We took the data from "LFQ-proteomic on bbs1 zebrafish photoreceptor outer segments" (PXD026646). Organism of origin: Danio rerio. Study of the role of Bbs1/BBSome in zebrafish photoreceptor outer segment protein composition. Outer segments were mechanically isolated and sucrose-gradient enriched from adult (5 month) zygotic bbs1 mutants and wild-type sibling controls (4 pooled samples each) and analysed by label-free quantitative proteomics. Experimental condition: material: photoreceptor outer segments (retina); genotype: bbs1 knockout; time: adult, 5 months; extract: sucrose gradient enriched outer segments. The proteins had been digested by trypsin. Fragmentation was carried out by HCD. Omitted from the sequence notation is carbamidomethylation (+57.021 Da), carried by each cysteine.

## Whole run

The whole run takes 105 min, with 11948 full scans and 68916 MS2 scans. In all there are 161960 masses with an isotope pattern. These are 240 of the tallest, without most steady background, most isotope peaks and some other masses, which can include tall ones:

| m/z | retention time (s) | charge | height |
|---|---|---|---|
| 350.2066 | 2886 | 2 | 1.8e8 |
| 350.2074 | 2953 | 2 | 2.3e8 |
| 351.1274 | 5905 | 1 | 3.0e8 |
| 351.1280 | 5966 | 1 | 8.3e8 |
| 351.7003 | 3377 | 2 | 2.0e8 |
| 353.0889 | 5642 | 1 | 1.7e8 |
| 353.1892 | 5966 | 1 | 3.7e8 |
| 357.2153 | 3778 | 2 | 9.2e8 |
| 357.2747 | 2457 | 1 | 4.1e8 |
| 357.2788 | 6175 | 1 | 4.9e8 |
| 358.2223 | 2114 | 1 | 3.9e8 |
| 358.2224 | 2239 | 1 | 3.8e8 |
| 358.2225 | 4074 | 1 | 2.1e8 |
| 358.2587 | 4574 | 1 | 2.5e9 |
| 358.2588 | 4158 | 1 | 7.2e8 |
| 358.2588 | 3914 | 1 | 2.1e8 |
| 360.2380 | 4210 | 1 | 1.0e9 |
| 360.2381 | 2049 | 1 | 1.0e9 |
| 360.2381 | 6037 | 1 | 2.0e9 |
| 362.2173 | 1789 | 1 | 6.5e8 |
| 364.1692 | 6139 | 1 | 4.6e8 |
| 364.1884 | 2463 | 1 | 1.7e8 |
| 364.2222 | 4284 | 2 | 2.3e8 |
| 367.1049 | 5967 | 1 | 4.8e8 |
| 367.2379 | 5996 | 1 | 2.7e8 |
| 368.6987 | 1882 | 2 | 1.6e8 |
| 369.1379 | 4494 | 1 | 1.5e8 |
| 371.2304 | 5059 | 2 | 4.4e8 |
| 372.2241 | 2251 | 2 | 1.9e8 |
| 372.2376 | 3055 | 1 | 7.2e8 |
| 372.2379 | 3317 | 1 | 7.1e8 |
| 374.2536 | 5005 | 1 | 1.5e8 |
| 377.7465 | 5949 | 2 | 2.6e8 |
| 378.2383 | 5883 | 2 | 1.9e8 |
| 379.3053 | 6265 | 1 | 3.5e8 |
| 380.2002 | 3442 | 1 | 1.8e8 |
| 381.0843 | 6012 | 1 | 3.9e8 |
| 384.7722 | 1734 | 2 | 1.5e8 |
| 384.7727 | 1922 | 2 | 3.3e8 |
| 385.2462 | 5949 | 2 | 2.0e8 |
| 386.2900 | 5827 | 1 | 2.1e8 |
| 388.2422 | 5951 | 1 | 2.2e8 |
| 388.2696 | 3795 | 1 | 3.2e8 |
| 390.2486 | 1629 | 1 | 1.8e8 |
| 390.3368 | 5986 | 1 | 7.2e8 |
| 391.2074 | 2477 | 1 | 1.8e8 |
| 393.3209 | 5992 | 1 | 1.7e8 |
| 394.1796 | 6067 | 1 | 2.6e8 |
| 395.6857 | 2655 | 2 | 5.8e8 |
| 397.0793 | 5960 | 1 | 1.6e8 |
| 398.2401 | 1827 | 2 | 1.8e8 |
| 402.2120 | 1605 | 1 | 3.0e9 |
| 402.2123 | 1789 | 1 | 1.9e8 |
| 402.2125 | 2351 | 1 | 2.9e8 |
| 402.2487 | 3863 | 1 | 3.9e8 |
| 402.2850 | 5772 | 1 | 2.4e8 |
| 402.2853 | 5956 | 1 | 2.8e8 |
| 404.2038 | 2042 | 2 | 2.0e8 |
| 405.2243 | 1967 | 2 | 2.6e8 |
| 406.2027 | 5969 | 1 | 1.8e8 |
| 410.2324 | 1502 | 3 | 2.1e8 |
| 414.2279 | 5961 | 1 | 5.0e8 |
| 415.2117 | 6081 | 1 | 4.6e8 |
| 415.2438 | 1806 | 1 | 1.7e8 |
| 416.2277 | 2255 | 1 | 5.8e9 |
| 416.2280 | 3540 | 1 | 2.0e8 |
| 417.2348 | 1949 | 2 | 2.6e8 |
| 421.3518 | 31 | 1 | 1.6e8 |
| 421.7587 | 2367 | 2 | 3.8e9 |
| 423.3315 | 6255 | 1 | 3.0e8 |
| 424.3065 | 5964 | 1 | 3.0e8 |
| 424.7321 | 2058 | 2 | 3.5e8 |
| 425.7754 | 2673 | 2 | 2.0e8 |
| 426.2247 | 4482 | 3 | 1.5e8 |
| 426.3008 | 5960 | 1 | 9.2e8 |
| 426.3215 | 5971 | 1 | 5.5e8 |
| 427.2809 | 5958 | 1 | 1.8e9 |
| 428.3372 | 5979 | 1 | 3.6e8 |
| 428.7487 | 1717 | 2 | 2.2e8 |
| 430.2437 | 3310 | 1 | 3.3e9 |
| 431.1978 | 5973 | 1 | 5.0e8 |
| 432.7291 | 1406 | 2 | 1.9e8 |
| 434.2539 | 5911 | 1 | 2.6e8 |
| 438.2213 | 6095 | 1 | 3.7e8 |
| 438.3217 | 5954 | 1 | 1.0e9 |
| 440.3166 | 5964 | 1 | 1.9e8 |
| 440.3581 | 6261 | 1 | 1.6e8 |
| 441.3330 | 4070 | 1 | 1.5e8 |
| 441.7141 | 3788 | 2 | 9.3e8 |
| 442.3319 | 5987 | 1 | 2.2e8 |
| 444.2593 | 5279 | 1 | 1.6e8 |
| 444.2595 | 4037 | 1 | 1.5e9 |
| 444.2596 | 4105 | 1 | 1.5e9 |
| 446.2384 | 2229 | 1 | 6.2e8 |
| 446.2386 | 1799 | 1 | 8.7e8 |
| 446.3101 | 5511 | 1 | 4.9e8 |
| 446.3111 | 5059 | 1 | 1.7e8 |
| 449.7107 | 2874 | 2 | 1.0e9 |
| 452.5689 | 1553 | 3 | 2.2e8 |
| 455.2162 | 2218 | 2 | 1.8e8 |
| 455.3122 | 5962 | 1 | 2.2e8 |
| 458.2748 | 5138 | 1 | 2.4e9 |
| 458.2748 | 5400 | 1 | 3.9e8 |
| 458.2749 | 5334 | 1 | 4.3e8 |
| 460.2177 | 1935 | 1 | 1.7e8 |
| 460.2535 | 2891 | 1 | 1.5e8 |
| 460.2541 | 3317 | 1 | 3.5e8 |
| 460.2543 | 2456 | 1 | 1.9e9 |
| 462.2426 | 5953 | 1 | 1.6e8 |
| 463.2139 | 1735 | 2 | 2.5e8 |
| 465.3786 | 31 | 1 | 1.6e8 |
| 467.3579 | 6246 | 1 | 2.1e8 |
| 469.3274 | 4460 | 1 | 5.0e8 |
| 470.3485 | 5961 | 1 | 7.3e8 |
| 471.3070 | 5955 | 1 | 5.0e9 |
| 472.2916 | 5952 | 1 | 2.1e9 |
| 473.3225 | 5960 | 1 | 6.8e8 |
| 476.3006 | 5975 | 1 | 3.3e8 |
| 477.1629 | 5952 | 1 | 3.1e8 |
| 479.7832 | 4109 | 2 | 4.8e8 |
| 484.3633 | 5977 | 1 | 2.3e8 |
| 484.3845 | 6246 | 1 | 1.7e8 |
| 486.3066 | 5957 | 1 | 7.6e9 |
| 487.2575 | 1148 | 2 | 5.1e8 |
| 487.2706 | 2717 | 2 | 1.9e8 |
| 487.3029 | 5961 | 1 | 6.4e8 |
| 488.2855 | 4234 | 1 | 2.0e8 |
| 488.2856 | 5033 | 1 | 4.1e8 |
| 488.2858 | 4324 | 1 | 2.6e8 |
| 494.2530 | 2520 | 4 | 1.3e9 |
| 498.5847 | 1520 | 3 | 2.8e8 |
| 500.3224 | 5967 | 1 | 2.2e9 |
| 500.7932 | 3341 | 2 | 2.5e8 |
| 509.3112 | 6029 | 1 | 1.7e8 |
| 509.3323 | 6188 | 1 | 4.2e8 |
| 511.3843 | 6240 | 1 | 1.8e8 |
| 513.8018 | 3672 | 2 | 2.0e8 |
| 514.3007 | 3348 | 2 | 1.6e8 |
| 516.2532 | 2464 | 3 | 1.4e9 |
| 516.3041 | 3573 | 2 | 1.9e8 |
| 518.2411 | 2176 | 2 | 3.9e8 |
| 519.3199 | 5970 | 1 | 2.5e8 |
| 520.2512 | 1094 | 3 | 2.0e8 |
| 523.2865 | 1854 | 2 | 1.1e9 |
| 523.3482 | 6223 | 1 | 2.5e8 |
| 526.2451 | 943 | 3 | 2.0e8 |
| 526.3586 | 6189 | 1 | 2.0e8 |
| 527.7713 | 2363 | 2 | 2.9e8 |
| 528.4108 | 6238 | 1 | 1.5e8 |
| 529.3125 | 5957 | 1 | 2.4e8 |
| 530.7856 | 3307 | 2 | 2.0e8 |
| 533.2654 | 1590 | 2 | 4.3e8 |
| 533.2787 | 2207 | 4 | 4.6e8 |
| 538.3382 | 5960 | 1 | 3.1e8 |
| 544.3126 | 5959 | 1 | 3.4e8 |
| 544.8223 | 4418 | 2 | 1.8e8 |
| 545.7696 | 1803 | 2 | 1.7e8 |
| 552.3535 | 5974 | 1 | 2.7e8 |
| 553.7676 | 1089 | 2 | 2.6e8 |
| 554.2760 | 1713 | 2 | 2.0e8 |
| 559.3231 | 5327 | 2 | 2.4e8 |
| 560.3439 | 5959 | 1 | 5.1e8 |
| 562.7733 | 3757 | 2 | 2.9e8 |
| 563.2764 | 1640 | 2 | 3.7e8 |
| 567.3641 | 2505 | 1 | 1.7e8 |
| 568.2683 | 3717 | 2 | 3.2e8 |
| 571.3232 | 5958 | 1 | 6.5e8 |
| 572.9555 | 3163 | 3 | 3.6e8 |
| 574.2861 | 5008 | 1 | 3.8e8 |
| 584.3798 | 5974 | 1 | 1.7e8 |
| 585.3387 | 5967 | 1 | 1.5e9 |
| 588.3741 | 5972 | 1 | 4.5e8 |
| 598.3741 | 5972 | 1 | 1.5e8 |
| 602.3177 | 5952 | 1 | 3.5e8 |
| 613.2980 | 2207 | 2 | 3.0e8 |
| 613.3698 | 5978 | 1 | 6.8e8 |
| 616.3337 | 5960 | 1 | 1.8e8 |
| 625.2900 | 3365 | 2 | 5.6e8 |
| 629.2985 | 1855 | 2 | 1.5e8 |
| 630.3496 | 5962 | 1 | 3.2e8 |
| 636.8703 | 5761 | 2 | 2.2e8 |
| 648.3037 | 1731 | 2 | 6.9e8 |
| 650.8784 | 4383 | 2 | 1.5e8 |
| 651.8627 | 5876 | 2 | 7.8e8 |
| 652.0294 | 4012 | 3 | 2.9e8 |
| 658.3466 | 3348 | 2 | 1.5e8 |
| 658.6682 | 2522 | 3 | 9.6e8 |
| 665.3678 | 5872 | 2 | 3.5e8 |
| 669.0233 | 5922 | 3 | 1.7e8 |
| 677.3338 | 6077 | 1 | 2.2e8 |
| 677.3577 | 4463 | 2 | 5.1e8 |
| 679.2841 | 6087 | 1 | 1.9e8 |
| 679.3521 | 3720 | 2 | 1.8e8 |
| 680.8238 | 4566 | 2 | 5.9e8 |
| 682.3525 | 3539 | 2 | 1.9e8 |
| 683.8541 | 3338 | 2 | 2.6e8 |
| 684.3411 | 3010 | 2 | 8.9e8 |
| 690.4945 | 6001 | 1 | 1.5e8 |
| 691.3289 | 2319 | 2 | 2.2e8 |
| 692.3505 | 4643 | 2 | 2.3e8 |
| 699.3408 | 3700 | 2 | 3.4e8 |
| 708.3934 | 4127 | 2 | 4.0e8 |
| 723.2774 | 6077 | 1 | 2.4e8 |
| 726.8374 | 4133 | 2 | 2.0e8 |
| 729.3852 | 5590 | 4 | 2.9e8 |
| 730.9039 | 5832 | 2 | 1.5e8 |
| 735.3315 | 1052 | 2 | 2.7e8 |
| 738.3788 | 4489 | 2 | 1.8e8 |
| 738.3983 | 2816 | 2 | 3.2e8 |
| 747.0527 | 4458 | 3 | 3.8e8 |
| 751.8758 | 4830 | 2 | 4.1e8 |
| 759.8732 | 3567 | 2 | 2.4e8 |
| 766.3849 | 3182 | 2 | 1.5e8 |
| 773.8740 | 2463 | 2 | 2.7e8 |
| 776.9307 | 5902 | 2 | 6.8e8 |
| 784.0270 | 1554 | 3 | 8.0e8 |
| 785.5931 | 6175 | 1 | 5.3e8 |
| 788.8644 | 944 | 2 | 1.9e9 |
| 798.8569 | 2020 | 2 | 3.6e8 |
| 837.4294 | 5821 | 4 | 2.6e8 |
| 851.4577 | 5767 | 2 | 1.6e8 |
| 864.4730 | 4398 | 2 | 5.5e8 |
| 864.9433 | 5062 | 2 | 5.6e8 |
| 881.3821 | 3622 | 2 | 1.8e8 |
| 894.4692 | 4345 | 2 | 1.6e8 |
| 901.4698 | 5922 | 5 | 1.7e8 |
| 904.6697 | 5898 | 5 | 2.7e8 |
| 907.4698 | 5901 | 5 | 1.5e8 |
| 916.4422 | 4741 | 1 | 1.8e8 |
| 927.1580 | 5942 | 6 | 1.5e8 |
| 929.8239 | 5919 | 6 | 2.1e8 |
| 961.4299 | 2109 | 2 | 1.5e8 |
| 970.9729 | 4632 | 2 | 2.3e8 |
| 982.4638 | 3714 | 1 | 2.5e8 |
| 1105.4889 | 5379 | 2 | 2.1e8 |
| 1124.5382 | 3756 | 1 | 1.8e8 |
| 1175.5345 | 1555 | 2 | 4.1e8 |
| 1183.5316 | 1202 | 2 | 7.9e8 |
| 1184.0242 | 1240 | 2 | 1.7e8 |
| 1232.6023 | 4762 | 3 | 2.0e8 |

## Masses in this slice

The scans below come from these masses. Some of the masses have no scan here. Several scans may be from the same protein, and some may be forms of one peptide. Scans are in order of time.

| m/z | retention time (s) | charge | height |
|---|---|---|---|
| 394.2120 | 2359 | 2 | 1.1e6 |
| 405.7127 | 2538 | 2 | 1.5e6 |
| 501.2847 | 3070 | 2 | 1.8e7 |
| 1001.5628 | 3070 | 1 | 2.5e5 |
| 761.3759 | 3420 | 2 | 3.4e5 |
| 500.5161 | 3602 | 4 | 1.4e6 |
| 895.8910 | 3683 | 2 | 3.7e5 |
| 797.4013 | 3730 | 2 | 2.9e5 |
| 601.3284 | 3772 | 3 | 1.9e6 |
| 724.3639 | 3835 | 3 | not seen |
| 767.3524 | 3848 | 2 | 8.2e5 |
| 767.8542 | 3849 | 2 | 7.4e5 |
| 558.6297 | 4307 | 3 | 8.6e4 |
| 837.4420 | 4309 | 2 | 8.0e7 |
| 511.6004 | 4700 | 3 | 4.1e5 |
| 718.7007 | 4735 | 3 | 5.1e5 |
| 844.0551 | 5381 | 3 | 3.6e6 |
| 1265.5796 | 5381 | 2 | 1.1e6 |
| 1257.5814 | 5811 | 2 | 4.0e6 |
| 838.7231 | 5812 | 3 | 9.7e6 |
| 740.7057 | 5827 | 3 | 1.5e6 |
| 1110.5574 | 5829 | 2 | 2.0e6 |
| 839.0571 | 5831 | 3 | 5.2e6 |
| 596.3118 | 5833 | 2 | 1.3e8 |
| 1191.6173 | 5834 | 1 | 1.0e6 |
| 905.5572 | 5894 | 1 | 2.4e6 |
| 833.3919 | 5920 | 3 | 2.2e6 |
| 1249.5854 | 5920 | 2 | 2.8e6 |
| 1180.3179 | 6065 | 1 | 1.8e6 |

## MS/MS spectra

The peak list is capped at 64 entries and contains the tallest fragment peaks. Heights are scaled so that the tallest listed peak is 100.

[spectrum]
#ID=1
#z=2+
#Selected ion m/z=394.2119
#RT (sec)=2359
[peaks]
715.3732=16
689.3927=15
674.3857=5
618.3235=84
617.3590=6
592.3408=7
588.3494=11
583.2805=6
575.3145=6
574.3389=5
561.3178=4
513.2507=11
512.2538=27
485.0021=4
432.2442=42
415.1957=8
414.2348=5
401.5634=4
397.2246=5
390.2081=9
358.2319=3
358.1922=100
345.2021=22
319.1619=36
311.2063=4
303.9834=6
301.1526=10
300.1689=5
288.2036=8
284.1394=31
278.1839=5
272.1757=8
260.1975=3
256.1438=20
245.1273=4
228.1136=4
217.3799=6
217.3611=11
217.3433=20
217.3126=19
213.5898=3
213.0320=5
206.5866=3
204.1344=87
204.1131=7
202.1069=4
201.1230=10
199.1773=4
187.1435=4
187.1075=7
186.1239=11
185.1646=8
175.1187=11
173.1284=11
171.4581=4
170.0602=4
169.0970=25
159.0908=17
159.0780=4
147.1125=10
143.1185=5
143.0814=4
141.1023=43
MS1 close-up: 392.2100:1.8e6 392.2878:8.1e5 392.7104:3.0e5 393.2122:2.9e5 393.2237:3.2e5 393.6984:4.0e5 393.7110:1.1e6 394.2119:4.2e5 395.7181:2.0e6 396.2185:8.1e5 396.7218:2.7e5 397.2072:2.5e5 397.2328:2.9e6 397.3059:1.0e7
Call: APWLDGK selected as M+1
P(correct): 0.99
Marked peaks: {"141.1023": "a2", "147.1125": "y1", "159.0908": "Imm-W", "169.0970": "b2", "186.1239": "y2-H2O", "187.1075": "y2-NH3", "204.1344": "y2", "256.1438": "internal-PW-CO", "272.1757": "internal-WL-CO", "284.1394": "internal-PW", "300.1689": "internal-WL", "301.1526": "y3-H2O", "319.1619": "y3", "358.1922": "y6++", "397.2246": "internal-PWL", "414.2348": "y4-H2O", "415.1957": "internal-WLD", "432.2442": "y4", "583.2805": "b5", "618.3235": "y5", "715.3732": "y6"}

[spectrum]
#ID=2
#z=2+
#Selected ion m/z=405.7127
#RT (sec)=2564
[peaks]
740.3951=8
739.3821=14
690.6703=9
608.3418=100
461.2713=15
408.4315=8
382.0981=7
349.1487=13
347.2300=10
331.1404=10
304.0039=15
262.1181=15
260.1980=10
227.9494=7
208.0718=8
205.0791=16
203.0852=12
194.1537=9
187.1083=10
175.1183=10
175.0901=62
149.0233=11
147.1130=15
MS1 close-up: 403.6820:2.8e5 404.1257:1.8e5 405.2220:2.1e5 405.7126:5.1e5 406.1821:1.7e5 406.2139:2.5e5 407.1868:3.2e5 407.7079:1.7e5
Call: AMFNSLK
P(correct): 0.99
Marked peaks: {"147.1130": "y1", "175.0901": "a2", "203.0852": "b2", "260.1980": "y2", "262.1181": "internal-FN", "331.1404": "internal-FNS-H2O", "347.2300": "y3", "349.1487": "internal-FNS", "461.2713": "y4", "608.3418": "y5", "739.3821": "y6"}

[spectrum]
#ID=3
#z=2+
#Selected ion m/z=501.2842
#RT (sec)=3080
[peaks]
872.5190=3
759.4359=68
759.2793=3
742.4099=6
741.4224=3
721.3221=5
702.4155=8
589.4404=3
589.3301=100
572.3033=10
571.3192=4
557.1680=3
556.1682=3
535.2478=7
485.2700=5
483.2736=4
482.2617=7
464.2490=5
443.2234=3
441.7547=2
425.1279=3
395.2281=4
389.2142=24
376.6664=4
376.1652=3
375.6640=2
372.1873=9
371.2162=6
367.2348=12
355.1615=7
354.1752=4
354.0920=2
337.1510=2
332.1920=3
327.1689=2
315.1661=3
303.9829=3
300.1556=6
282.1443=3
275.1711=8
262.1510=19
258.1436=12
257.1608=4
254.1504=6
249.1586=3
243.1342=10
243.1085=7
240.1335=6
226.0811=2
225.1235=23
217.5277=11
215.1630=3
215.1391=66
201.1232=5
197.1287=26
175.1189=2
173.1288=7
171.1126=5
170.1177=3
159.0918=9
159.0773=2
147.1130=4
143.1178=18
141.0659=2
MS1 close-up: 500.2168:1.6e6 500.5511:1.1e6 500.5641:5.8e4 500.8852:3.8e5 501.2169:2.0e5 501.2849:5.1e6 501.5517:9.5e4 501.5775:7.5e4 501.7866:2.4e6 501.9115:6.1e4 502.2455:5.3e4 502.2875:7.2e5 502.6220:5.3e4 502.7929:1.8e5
Call: ELGLSLNQK
P(correct): 0.99
Marked peaks: {"143.1178": "internal-LG-CO", "147.1130": "y1", "171.1126": "internal-LG", "173.1288": "internal-LS-CO", "201.1232": "internal-LS", "215.1391": "a2", "225.1235": "b2-H2O", "243.1085": "internal-NQ", "243.1342": "b2", "257.1608": "y2-H2O", "258.1436": "y2-NH3", "275.1711": "y2", "282.1443": "b3-H2O", "300.1556": "b3", "315.1661": "internal-SLN", "371.2162": "y7-H2O++", "372.1873": "y3-NH3", "389.2142": "y3", "395.2281": "b4-H2O", "443.2234": "internal-SLNQ", "482.2617": "b5-H2O", "485.2700": "y4-NH3", "571.3192": "y5-H2O", "572.3033": "y5-NH3", "589.3301": "y5", "702.4155": "y6", "741.4224": "y7-H2O", "742.4099": "y7-NH3", "759.4359": "y7", "872.5190": "y8"}

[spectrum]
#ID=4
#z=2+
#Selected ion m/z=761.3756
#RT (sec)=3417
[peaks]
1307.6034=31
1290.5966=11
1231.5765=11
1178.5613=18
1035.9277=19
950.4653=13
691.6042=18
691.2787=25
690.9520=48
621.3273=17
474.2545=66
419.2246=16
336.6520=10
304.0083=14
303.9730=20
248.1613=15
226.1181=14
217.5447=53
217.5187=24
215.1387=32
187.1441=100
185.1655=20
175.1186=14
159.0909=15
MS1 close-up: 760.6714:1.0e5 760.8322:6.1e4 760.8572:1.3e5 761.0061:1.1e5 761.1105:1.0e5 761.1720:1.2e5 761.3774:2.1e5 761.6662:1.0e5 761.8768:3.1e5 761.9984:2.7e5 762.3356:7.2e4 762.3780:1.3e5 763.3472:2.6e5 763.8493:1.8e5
Call: TIEDLNNTFPETK
P(correct): 0.99
Marked peaks: {"187.1441": "a2", "215.1387": "b2", "248.1613": "y2", "474.2545": "y4", "621.3273": "y5", "950.4653": "y8", "1178.5613": "y10", "1290.5966": "y11-NH3", "1307.6034": "y11"}

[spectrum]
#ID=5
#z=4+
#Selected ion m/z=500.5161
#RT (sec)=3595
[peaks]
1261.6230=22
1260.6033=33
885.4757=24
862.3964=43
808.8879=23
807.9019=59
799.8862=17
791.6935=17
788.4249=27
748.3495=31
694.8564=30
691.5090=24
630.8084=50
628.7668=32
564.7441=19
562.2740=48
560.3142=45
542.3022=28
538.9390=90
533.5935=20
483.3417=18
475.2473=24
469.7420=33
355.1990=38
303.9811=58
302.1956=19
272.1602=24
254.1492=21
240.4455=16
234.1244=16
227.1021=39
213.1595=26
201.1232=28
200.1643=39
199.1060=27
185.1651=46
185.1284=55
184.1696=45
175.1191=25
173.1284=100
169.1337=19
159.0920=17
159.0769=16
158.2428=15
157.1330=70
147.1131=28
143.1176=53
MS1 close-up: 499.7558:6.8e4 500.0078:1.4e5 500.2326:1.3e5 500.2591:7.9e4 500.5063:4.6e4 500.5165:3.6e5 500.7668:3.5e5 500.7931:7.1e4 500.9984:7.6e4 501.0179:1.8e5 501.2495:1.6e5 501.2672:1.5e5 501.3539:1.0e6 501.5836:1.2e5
Call: LASLPEKPSTINWSHYR
P(correct): 0.99
Marked peaks: {"157.1330": "a2", "159.0769": "internal-AS", "159.0920": "Imm-W", "173.1284": "internal-SL-CO", "175.1191": "y1", "185.1284": "b2", "199.1060": "internal-PE-CO", "201.1232": "internal-SL", "227.1021": "internal-PE", "254.1492": "b3-H2O", "272.1602": "b3", "355.1990": "internal-PEK", "475.2473": "y3", "538.9390": "y13+++", "562.2740": "y4", "630.8084": "y10++", "694.8564": "y11++", "748.3495": "y5", "807.9019": "y13++", "862.3964": "y6", "1260.6033": "y10"}

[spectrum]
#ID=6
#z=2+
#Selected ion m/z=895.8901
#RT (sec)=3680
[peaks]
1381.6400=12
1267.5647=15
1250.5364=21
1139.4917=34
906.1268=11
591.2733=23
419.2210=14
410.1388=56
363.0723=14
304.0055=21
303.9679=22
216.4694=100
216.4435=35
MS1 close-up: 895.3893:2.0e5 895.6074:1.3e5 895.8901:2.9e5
Call: DFM[+15.9949]IQGGDFTAGDGTGGK selected as M+1
P(correct): 0.90
Marked peaks: {"410.1388": "b3", "419.2210": "y5", "591.2733": "y7", "1139.4917": "y13", "1250.5364": "y14-NH3", "1267.5647": "y14"}

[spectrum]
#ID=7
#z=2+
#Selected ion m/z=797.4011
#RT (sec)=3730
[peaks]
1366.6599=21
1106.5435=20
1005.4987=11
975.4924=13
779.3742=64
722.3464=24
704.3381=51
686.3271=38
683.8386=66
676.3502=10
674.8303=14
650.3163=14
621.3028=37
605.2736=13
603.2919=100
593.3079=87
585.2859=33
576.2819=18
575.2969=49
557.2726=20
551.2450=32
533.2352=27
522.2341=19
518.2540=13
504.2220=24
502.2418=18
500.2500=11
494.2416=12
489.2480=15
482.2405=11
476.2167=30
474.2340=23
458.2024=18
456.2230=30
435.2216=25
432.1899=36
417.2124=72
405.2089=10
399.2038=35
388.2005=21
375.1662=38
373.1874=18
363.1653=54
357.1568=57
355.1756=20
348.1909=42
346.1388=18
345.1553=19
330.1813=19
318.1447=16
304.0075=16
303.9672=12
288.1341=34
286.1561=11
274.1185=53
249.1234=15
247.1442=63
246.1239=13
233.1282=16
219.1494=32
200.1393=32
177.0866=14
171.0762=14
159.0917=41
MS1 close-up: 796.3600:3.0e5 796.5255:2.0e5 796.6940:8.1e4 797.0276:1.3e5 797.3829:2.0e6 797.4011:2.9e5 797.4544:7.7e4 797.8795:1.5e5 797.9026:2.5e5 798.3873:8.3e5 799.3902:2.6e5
Call: NLPYTECVIVNSGK
P(correct): 0.90
Marked peaks: {"200.1393": "a2", "405.2089": "y4", "494.2416": "y9-H2O++", "674.8303": "y12-H2O++", "683.8386": "y12++", "1005.4987": "y9", "1106.5435": "y10", "1366.6599": "y12"}

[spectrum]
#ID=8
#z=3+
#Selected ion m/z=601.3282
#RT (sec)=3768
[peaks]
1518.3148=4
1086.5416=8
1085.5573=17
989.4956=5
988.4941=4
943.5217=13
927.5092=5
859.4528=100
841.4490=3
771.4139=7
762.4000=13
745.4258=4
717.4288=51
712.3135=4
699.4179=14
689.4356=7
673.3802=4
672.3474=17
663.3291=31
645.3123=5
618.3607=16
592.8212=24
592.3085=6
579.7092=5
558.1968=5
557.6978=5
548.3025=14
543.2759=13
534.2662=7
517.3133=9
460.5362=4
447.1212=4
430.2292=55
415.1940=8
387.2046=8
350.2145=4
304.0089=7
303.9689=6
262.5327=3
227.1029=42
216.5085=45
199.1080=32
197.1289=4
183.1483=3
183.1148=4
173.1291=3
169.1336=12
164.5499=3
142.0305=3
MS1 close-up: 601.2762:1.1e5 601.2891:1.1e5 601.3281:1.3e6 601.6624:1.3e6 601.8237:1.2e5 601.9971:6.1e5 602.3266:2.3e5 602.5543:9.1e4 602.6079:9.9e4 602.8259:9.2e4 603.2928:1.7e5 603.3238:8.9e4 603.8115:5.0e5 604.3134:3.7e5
Call: KFAGLTVPEPVDTQTAK
P(correct): 0.99
Marked peaks: {"169.1336": "internal-VP-CO", "197.1289": "internal-VP", "199.1080": "internal-PE-CO", "227.1029": "internal-PE", "350.2145": "b7-H2O++", "387.2046": "b4-NH3", "430.2292": "y8++", "517.3133": "b5", "534.2662": "y10-H2O++", "543.2759": "y10++", "548.3025": "y5", "618.3607": "b6", "663.3291": "y6", "689.4356": "a7", "699.4179": "b7-H2O", "717.4288": "b7", "762.4000": "y7", "841.4490": "y8-H2O", "859.4528": "y8", "943.5217": "b9", "988.4941": "y9", "989.4956": "y9 M+1", "1085.5573": "y10"}

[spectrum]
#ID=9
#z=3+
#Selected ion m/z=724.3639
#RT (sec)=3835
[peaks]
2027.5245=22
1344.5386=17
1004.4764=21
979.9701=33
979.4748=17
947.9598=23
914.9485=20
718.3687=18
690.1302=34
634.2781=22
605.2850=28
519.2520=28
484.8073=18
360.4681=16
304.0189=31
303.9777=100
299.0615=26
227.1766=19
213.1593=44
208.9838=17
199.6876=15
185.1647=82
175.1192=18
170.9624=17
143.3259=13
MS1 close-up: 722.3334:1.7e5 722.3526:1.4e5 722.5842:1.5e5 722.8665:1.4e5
Call: VLEGM[+15.9949]AVVHTIELQDTNER selected as M+1
P(correct): 0.90
Marked peaks: {"175.1192": "y1", "185.1647": "a2", "213.1593": "b2", "519.2520": "y4", "634.2781": "y5", "718.3687": "prec-NH3+++", "914.9485": "y16++", "979.4748": "y17++", "979.9701": "y17++ M+1", "1004.4764": "y8"}

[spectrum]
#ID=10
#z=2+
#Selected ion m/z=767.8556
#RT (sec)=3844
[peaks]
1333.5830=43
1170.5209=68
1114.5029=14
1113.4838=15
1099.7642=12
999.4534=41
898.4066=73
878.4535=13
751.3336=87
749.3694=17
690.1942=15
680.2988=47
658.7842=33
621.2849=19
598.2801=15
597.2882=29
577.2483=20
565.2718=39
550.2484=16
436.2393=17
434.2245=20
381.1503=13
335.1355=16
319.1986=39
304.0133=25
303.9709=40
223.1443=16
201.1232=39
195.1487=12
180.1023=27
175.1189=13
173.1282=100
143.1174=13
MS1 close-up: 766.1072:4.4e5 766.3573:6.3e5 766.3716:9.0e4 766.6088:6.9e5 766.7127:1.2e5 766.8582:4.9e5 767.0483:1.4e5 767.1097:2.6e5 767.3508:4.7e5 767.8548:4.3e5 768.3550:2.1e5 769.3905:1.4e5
Call: SIYGNTFADENFR selected as M+1
P(correct): 0.99
Marked peaks: {"173.1282": "a2", "175.1189": "y1", "201.1232": "b2", "335.1355": "internal-YGN", "565.2718": "y4", "577.2483": "y10-NH3++", "658.7842": "y11-NH3++", "680.2988": "y5", "751.3336": "y6", "898.4066": "y7", "999.4534": "y8", "1113.4838": "y9", "1170.5209": "y10", "1333.5830": "y11"}

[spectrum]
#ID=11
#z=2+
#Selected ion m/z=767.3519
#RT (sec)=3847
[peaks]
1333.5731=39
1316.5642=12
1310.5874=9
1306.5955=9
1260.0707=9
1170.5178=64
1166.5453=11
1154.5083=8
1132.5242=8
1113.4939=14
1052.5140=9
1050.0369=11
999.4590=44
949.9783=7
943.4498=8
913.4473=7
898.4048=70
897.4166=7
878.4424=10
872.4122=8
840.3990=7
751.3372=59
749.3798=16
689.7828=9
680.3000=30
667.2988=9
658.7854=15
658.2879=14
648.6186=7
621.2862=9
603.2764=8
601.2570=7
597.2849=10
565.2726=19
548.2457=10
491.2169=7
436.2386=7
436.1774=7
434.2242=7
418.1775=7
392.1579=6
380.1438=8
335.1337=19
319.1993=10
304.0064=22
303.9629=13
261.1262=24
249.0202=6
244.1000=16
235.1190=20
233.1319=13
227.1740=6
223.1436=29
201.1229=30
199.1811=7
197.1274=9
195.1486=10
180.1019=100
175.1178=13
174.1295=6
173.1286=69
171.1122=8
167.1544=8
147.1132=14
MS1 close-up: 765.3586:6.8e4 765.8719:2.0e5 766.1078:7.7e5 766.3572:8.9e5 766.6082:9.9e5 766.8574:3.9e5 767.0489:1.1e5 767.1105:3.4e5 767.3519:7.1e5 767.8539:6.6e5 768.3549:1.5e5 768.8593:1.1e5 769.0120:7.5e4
Call: SIYGNTFADENFR
P(correct): 0.99
Marked peaks: {"173.1286": "a2", "175.1178": "y1", "201.1229": "b2", "335.1337": "internal-YGN", "548.2457": "y4-NH3", "565.2726": "y4", "658.2879": "y11-H2O++", "658.7854": "y11-NH3++", "667.2988": "y11++", "680.3000": "y5", "751.3372": "y6", "898.4048": "y7", "999.4590": "y8", "1113.4939": "y9", "1170.5178": "y10", "1316.5642": "y11-NH3", "1333.5731": "y11"}

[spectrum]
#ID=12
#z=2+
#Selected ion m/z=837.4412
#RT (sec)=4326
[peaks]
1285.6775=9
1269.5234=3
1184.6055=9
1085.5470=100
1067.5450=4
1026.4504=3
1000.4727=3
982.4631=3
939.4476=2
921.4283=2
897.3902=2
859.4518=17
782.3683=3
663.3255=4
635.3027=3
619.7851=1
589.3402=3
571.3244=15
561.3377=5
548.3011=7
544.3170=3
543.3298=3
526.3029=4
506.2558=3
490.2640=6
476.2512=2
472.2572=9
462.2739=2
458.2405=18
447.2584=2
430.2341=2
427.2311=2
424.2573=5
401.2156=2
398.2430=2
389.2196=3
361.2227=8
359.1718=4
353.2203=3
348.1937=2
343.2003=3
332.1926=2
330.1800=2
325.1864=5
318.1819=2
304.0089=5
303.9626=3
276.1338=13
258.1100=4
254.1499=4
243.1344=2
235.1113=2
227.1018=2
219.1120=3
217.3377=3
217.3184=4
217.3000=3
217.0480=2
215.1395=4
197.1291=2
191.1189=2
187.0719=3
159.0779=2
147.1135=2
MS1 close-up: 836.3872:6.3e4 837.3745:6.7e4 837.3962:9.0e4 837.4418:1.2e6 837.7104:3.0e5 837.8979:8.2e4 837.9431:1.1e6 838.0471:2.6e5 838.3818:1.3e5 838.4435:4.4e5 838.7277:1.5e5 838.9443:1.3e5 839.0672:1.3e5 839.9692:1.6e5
Compared with scan 8, the neutral mass is about 128.09 Da lighter. Recurring here: scan 8's y5, y6, y8, y8++ and y10. Shifted by that mass: that scan's b5 to 389.2196 (b4 here), b6 to 490.2640 (b5 here), b7 to 589.3402 (b6 here).
Call: FAGLTVPEPVDTQTAK
P(correct): 0.99
Marked peaks: {"147.1135": "y1", "191.1189": "a2", "197.1291": "internal-VP", "215.1395": "internal-LT", "219.1120": "b2", "227.1018": "internal-PE", "276.1338": "b3", "343.2003": "internal-AGLT", "361.2227": "a4", "389.2196": "b4", "430.2341": "y8++", "447.2584": "y4", "462.2739": "a5", "472.2572": "b5-H2O", "490.2640": "b5", "548.3011": "y5", "561.3377": "a6", "571.3244": "b6-H2O", "589.3402": "b6", "663.3255": "y6", "859.4518": "y8", "1067.5450": "y10-H2O", "1085.5470": "y10", "1184.6055": "y11", "1285.6775": "y12"}

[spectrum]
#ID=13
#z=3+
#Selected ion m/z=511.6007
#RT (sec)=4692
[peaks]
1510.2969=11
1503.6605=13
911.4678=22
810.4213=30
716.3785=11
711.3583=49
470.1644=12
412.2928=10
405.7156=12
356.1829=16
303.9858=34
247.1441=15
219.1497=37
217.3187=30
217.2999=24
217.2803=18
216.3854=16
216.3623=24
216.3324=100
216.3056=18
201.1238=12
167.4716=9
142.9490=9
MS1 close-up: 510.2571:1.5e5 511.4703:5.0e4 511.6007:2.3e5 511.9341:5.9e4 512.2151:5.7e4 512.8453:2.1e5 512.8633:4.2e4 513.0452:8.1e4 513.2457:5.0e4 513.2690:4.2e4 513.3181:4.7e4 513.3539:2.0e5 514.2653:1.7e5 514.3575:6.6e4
Call: VFFDITVGGHEVGR
P(correct): 0.90
Marked peaks: {"219.1497": "a2", "247.1441": "b2", "356.1829": "y7++", "405.7156": "y8++", "711.3583": "y7", "810.4213": "y8", "911.4678": "y9"}

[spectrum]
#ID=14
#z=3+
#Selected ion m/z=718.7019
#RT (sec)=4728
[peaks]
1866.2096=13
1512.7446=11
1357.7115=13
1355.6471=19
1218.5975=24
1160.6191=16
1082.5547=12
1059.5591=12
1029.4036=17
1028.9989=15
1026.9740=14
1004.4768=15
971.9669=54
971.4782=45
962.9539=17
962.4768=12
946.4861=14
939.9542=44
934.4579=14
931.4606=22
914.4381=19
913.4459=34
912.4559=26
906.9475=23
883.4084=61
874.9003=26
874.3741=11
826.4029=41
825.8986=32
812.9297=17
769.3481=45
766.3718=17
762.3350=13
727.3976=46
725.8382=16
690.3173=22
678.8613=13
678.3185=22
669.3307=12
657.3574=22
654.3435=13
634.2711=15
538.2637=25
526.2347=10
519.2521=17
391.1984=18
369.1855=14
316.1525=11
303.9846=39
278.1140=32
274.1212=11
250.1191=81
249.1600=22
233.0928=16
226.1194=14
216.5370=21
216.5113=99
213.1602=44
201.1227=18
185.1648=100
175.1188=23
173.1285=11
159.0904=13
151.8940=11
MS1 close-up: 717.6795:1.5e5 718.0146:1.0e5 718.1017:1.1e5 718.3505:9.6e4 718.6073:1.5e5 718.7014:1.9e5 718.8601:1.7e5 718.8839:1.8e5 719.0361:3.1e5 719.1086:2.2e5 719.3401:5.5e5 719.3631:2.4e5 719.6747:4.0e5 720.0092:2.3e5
Call: VLEGMAVVHTIELQDTNER
P(correct): 0.99
Marked peaks: {"175.1188": "y1", "185.1648": "a2", "213.1602": "b2", "519.2521": "y4", "634.2711": "y5", "669.3307": "y11-H2O++", "678.3185": "y11++", "762.3350": "y6", "812.9297": "y14++", "906.9475": "y16++", "962.4768": "y17-H2O++", "962.9539": "y17-NH3++", "971.4782": "y17++", "1004.4768": "y8", "1218.5975": "y10", "1355.6471": "y11"}
Likely also present: NYLDLSATNNHFIDEYAR, charge 3, m/z 719.34; its peaks: b2 278.1140, b3 391.1984, y4 538.2637, y6 766.3718, y7 913.4459

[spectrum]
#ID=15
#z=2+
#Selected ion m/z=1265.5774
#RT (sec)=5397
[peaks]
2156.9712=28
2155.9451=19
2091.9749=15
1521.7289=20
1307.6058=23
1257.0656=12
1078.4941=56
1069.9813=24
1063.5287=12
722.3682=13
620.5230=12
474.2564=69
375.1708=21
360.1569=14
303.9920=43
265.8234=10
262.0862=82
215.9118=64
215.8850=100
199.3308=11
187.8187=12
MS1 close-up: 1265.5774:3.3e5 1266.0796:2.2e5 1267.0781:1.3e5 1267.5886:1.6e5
Call: NM[+15.9949]IPFDQM[+15.9949]TIEDLNNTFPETK
P(correct): 0.90
Marked peaks: {"262.0862": "b2", "360.1569": "internal-PFD", "375.1708": "b3", "474.2564": "y4", "722.3682": "y6", "1063.5287": "y9", "1069.9813": "y18-NH3++", "1078.4941": "y18++", "1257.0656": "prec-NH3++", "1307.6058": "y11", "1521.7289": "y13", "2091.9749": "y18-CH4SO", "2155.9451": "y18"}

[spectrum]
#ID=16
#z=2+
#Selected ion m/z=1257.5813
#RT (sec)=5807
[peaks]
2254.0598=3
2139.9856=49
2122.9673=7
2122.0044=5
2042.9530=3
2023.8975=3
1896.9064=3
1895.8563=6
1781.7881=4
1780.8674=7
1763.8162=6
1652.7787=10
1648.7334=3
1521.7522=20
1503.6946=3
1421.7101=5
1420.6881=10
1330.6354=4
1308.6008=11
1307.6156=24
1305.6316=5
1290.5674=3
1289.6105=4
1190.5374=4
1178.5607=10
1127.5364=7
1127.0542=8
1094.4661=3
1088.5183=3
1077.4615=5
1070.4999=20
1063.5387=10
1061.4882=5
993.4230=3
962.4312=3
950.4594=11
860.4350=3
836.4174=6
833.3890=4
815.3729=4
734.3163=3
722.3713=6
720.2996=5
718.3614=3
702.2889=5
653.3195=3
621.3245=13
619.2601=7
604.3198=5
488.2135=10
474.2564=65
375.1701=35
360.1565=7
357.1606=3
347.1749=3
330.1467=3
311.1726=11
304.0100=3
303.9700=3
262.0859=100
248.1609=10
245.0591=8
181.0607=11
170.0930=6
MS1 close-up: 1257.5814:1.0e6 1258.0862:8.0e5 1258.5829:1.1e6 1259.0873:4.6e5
Compared with scan 15, this peptide measures about 15.99 Da lighter. The peaks in common include scan 15's b2, b3, y4, y6, y9, y11 and y13. Shifted by that mass, divided by the ion's charge: scan 15's y18 to 2139.9856, y18++ to 1070.4999.
Call: NM[+15.9949]IPFDQMTIEDLNNTFPETK
P(correct): 0.99
Marked peaks: {"245.0591": "b2-NH3", "248.1609": "y2", "262.0859": "b2", "311.1726": "b3-CH4SO", "347.1749": "a3", "357.1606": "b3-H2O", "360.1565": "internal-PFD", "375.1701": "b3", "474.2564": "y4", "488.2135": "internal-PFDQ", "621.3245": "y5", "720.2996": "internal-PFDQMT", "722.3713": "y6", "734.3163": "b6", "836.4174": "y7", "950.4594": "y8", "993.4230": "b8", "1061.4882": "y18-H2O++", "1063.5387": "y9", "1070.4999": "y18++", "1094.4661": "b9", "1127.0542": "y19++", "1178.5607": "y10", "1190.5374": "b10-NH3", "1289.6105": "y11-H2O", "1290.5674": "y11-NH3", "1307.6156": "y11", "1420.6881": "y12", "1521.7522": "y13", "1652.7787": "y14", "1763.8162": "y15-NH3", "1780.8674": "y15", "1895.8563": "y16", "2023.8975": "b17-NH3", "2042.9530": "y17", "2122.0044": "y18-H2O", "2122.9673": "y18-NH3", "2139.9856": "y18"}

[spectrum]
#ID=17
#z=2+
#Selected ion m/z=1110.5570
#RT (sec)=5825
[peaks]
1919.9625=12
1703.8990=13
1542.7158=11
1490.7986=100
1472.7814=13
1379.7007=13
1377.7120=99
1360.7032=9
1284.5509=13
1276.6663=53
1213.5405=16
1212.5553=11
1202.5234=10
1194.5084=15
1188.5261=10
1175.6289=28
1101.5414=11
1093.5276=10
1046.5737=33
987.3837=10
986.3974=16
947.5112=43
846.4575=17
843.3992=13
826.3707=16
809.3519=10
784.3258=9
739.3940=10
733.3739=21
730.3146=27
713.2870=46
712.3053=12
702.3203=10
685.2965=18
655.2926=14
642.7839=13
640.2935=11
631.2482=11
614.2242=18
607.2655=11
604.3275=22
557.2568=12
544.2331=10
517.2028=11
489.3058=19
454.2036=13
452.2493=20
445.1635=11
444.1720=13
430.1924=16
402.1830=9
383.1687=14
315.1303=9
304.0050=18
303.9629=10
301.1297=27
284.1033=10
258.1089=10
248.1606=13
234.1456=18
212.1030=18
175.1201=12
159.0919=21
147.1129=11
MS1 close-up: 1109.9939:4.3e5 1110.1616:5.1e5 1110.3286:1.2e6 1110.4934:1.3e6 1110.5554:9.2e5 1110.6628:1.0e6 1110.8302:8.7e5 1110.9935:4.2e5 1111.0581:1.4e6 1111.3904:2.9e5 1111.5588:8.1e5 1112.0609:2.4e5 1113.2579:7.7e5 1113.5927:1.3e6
Call: WNTDNVLTTEVTLEDQLTK
P(correct): 0.99
Marked peaks: {"147.1129": "y1", "159.0919": "Imm-W", "248.1606": "y2", "284.1033": "b2-NH3", "301.1297": "b2", "430.1924": "internal-TDNV", "489.3058": "y4", "517.2028": "b4", "604.3275": "y5", "614.2242": "b5-NH3", "631.2482": "b5", "702.3203": "a6", "712.3053": "b6-H2O", "713.2870": "b6-NH3", "730.3146": "b6", "733.3739": "y6", "826.3707": "b7-NH3", "843.3992": "b7", "846.4575": "y7", "947.5112": "y8", "1046.5737": "y9", "1101.5414": "prec-H2O++", "1175.6289": "y10", "1276.6663": "y11", "1377.7120": "y12", "1472.7814": "y13-H2O", "1490.7986": "y13", "1703.8990": "y15"}

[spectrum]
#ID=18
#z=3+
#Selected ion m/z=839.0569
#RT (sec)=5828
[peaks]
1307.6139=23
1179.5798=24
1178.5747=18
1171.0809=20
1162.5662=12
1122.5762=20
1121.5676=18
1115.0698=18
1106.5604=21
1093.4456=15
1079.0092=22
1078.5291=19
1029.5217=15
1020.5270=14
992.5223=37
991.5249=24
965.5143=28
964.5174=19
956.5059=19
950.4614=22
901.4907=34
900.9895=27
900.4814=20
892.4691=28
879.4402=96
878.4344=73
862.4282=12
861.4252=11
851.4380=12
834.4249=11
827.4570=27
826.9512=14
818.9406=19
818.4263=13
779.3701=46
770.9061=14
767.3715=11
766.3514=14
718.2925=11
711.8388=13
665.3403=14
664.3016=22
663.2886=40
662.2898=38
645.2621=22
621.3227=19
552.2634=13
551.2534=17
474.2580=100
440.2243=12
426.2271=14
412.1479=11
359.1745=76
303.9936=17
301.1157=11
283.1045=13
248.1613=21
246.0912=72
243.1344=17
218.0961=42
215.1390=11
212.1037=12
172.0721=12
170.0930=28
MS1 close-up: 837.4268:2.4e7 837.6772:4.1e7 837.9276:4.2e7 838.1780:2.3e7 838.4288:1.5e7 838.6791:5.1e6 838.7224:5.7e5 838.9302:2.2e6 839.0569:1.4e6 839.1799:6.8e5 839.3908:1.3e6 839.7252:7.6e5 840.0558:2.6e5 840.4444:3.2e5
Call: NMIPFDQM[+15.9949]TIEDLNNTFPETK selected as M+1
P(correct): 0.90
Marked peaks: {"218.0961": "a2", "246.0912": "b2", "248.1613": "y2", "359.1745": "b3", "474.2580": "y4", "621.3227": "y5", "950.4614": "y8", "1178.5747": "y10", "1179.5798": "y10 M+1", "1307.6139": "y11"}

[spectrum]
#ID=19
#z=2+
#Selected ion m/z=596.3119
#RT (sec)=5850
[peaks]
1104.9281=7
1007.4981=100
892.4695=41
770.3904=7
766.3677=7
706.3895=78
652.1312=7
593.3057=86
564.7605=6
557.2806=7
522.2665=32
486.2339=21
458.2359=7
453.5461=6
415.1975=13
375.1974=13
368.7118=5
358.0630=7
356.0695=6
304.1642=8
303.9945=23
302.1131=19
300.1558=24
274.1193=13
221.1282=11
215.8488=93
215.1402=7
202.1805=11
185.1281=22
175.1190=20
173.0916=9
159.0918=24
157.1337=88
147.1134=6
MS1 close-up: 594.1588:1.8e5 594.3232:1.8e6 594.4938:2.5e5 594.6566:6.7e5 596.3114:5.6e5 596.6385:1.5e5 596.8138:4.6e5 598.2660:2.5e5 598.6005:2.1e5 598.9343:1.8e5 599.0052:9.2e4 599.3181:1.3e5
Call: AIDWLAFAER
P(correct): 0.99
Marked peaks: {"157.1337": "a2", "159.0918": "Imm-W", "175.1190": "y1", "185.1281": "b2", "274.1193": "internal-DW-CO", "300.1558": "b3", "302.1131": "internal-DW", "304.1642": "y2", "375.1974": "y3", "415.1975": "internal-IDW", "486.2339": "b4", "522.2665": "y4", "593.3057": "y5", "706.3895": "y6", "892.4695": "y7", "1007.4981": "y8"}

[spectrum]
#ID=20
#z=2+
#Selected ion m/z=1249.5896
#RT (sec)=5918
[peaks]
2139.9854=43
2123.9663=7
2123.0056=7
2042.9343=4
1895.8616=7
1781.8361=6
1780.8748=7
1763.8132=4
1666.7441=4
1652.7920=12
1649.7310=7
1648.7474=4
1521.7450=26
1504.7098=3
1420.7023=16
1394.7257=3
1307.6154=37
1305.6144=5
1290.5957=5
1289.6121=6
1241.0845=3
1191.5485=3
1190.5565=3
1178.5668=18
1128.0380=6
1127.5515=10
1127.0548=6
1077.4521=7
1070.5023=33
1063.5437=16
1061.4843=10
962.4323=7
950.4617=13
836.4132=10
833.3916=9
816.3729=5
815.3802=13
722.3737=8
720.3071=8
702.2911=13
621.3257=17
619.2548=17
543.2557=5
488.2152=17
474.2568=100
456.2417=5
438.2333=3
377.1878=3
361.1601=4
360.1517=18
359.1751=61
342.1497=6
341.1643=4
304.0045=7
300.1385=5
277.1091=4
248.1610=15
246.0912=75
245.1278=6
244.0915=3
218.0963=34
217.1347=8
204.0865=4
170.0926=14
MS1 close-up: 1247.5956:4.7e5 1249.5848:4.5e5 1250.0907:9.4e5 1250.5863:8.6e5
Compared with scan 16, the neutral mass is about 15.98 Da lighter. Shared peaks include scan 16's y12, y13, y14, y16, y17, y18, y18++ and y19++.
Call: NMIPFDQMTIEDLNNTFPETK
P(correct): 0.90
Marked peaks: {"217.1347": "internal-PF-CO", "218.0963": "a2", "244.0915": "internal-DQ", "245.1278": "internal-PF", "246.0912": "b2", "248.1610": "y2", "341.1643": "b3-H2O", "342.1497": "b3-NH3", "359.1751": "b3", "456.2417": "y4-H2O", "474.2568": "y4", "488.2152": "internal-PFDQ", "619.2548": "internal-PFDQM", "621.3257": "y5", "720.3071": "internal-PFDQMT", "722.3737": "y6", "836.4132": "y7", "950.4617": "y8", "1061.4843": "y18-H2O++", "1063.5437": "y9", "1070.5023": "y18++", "1127.0548": "y19++", "1127.5515": "y19++ M+1", "1178.5668": "y10", "1191.5485": "b10", "1241.0845": "prec-NH3++", "1289.6121": "y11-H2O", "1290.5957": "y11-NH3", "1307.6154": "y11", "1420.7023": "y12", "1504.7098": "y13-NH3", "1521.7450": "y13", "1652.7920": "y14", "1763.8132": "y15-NH3", "1895.8616": "y16", "2042.9343": "y17", "2139.9854": "y18"}

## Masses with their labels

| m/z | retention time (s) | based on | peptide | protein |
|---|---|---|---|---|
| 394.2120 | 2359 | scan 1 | APWLDGK selected as M+1 | ppic |
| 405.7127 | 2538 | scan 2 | AMFNSLK | atp5pd |
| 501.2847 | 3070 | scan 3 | ELGLSLNQK | vdac3 |
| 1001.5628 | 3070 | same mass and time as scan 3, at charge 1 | ELGLSLNQK | vdac3 |
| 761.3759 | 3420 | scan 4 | TIEDLNNTFPETK | atp5pd |
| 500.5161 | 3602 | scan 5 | LASLPEKPSTINWSHYR | atp5pd |
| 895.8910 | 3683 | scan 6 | DFM[+15.9949]IQGGDFTAGDGTGGK selected as M+1 | ppic |
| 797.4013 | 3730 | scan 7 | NLPYTECVIVNSGK | ppic |
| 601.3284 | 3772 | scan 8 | KFAGLTVPEPVDTQTAK | atp5pd |
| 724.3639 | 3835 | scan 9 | VLEGM[+15.9949]AVVHTIELQDTNER selected as M+1 | ppic |
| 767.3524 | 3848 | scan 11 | SIYGNTFADENFR | ppic |
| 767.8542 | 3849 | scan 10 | SIYGNTFADENFR selected as M+1 | ppic |
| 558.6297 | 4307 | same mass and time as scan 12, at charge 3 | FAGLTVPEPVDTQTAK | atp5pd |
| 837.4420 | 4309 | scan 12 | FAGLTVPEPVDTQTAK | atp5pd |
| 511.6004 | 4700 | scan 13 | VFFDITVGGHEVGR | ppic |
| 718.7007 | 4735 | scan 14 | VLEGMAVVHTIELQDTNER | ppic |
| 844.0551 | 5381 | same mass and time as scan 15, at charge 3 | NM[+15.9949]IPFDQM[+15.9949]TIEDLNNTFPETK | atp5pd |
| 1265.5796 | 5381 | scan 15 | NM[+15.9949]IPFDQM[+15.9949]TIEDLNNTFPETK | atp5pd |
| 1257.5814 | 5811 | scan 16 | NM[+15.9949]IPFDQMTIEDLNNTFPETK | atp5pd |
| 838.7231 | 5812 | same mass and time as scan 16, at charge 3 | NM[+15.9949]IPFDQMTIEDLNNTFPETK | atp5pd |
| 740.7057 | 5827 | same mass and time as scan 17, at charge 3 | WNTDNVLTTEVTLEDQLTK | vdac3 |
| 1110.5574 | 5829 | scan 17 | WNTDNVLTTEVTLEDQLTK | vdac3 |
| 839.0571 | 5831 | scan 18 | NMIPFDQM[+15.9949]TIEDLNNTFPETK selected as M+1 | atp5pd |
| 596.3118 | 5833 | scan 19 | AIDWLAFAER | atp5pd |
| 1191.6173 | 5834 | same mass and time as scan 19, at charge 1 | AIDWLAFAER | atp5pd |
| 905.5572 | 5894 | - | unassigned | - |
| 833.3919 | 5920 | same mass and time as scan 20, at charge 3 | NMIPFDQMTIEDLNNTFPETK | atp5pd |
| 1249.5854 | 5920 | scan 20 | NMIPFDQMTIEDLNNTFPETK | atp5pd |
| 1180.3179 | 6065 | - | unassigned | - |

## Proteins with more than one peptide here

- Scans 1, 6, 7, 9, 10, 11, 13 and 14: 6 peptides of Peptidyl-prolyl cis-trans isomerase (ppic, A0AB40ECY9). These scans cover residues 36-49, 89-119, 149-155 and 162-194 of its 208 residues.
- Scans 2, 4, 5, 8, 12, 15, 16, 18, 19 and 20: 7 peptides of ATP synthase subunit d, mitochondrial (atp5pd, Q6PC77). These scans cover residues 10-19, 26-32, 42-58, 73-89 and 124-144 of its 161 residues.
- Scans 3 and 17: 2 peptides of Non-selective voltage-gated ion channel VDAC3 (vdac3, B0R197). These scans cover residues 101-128 of its 318 residues.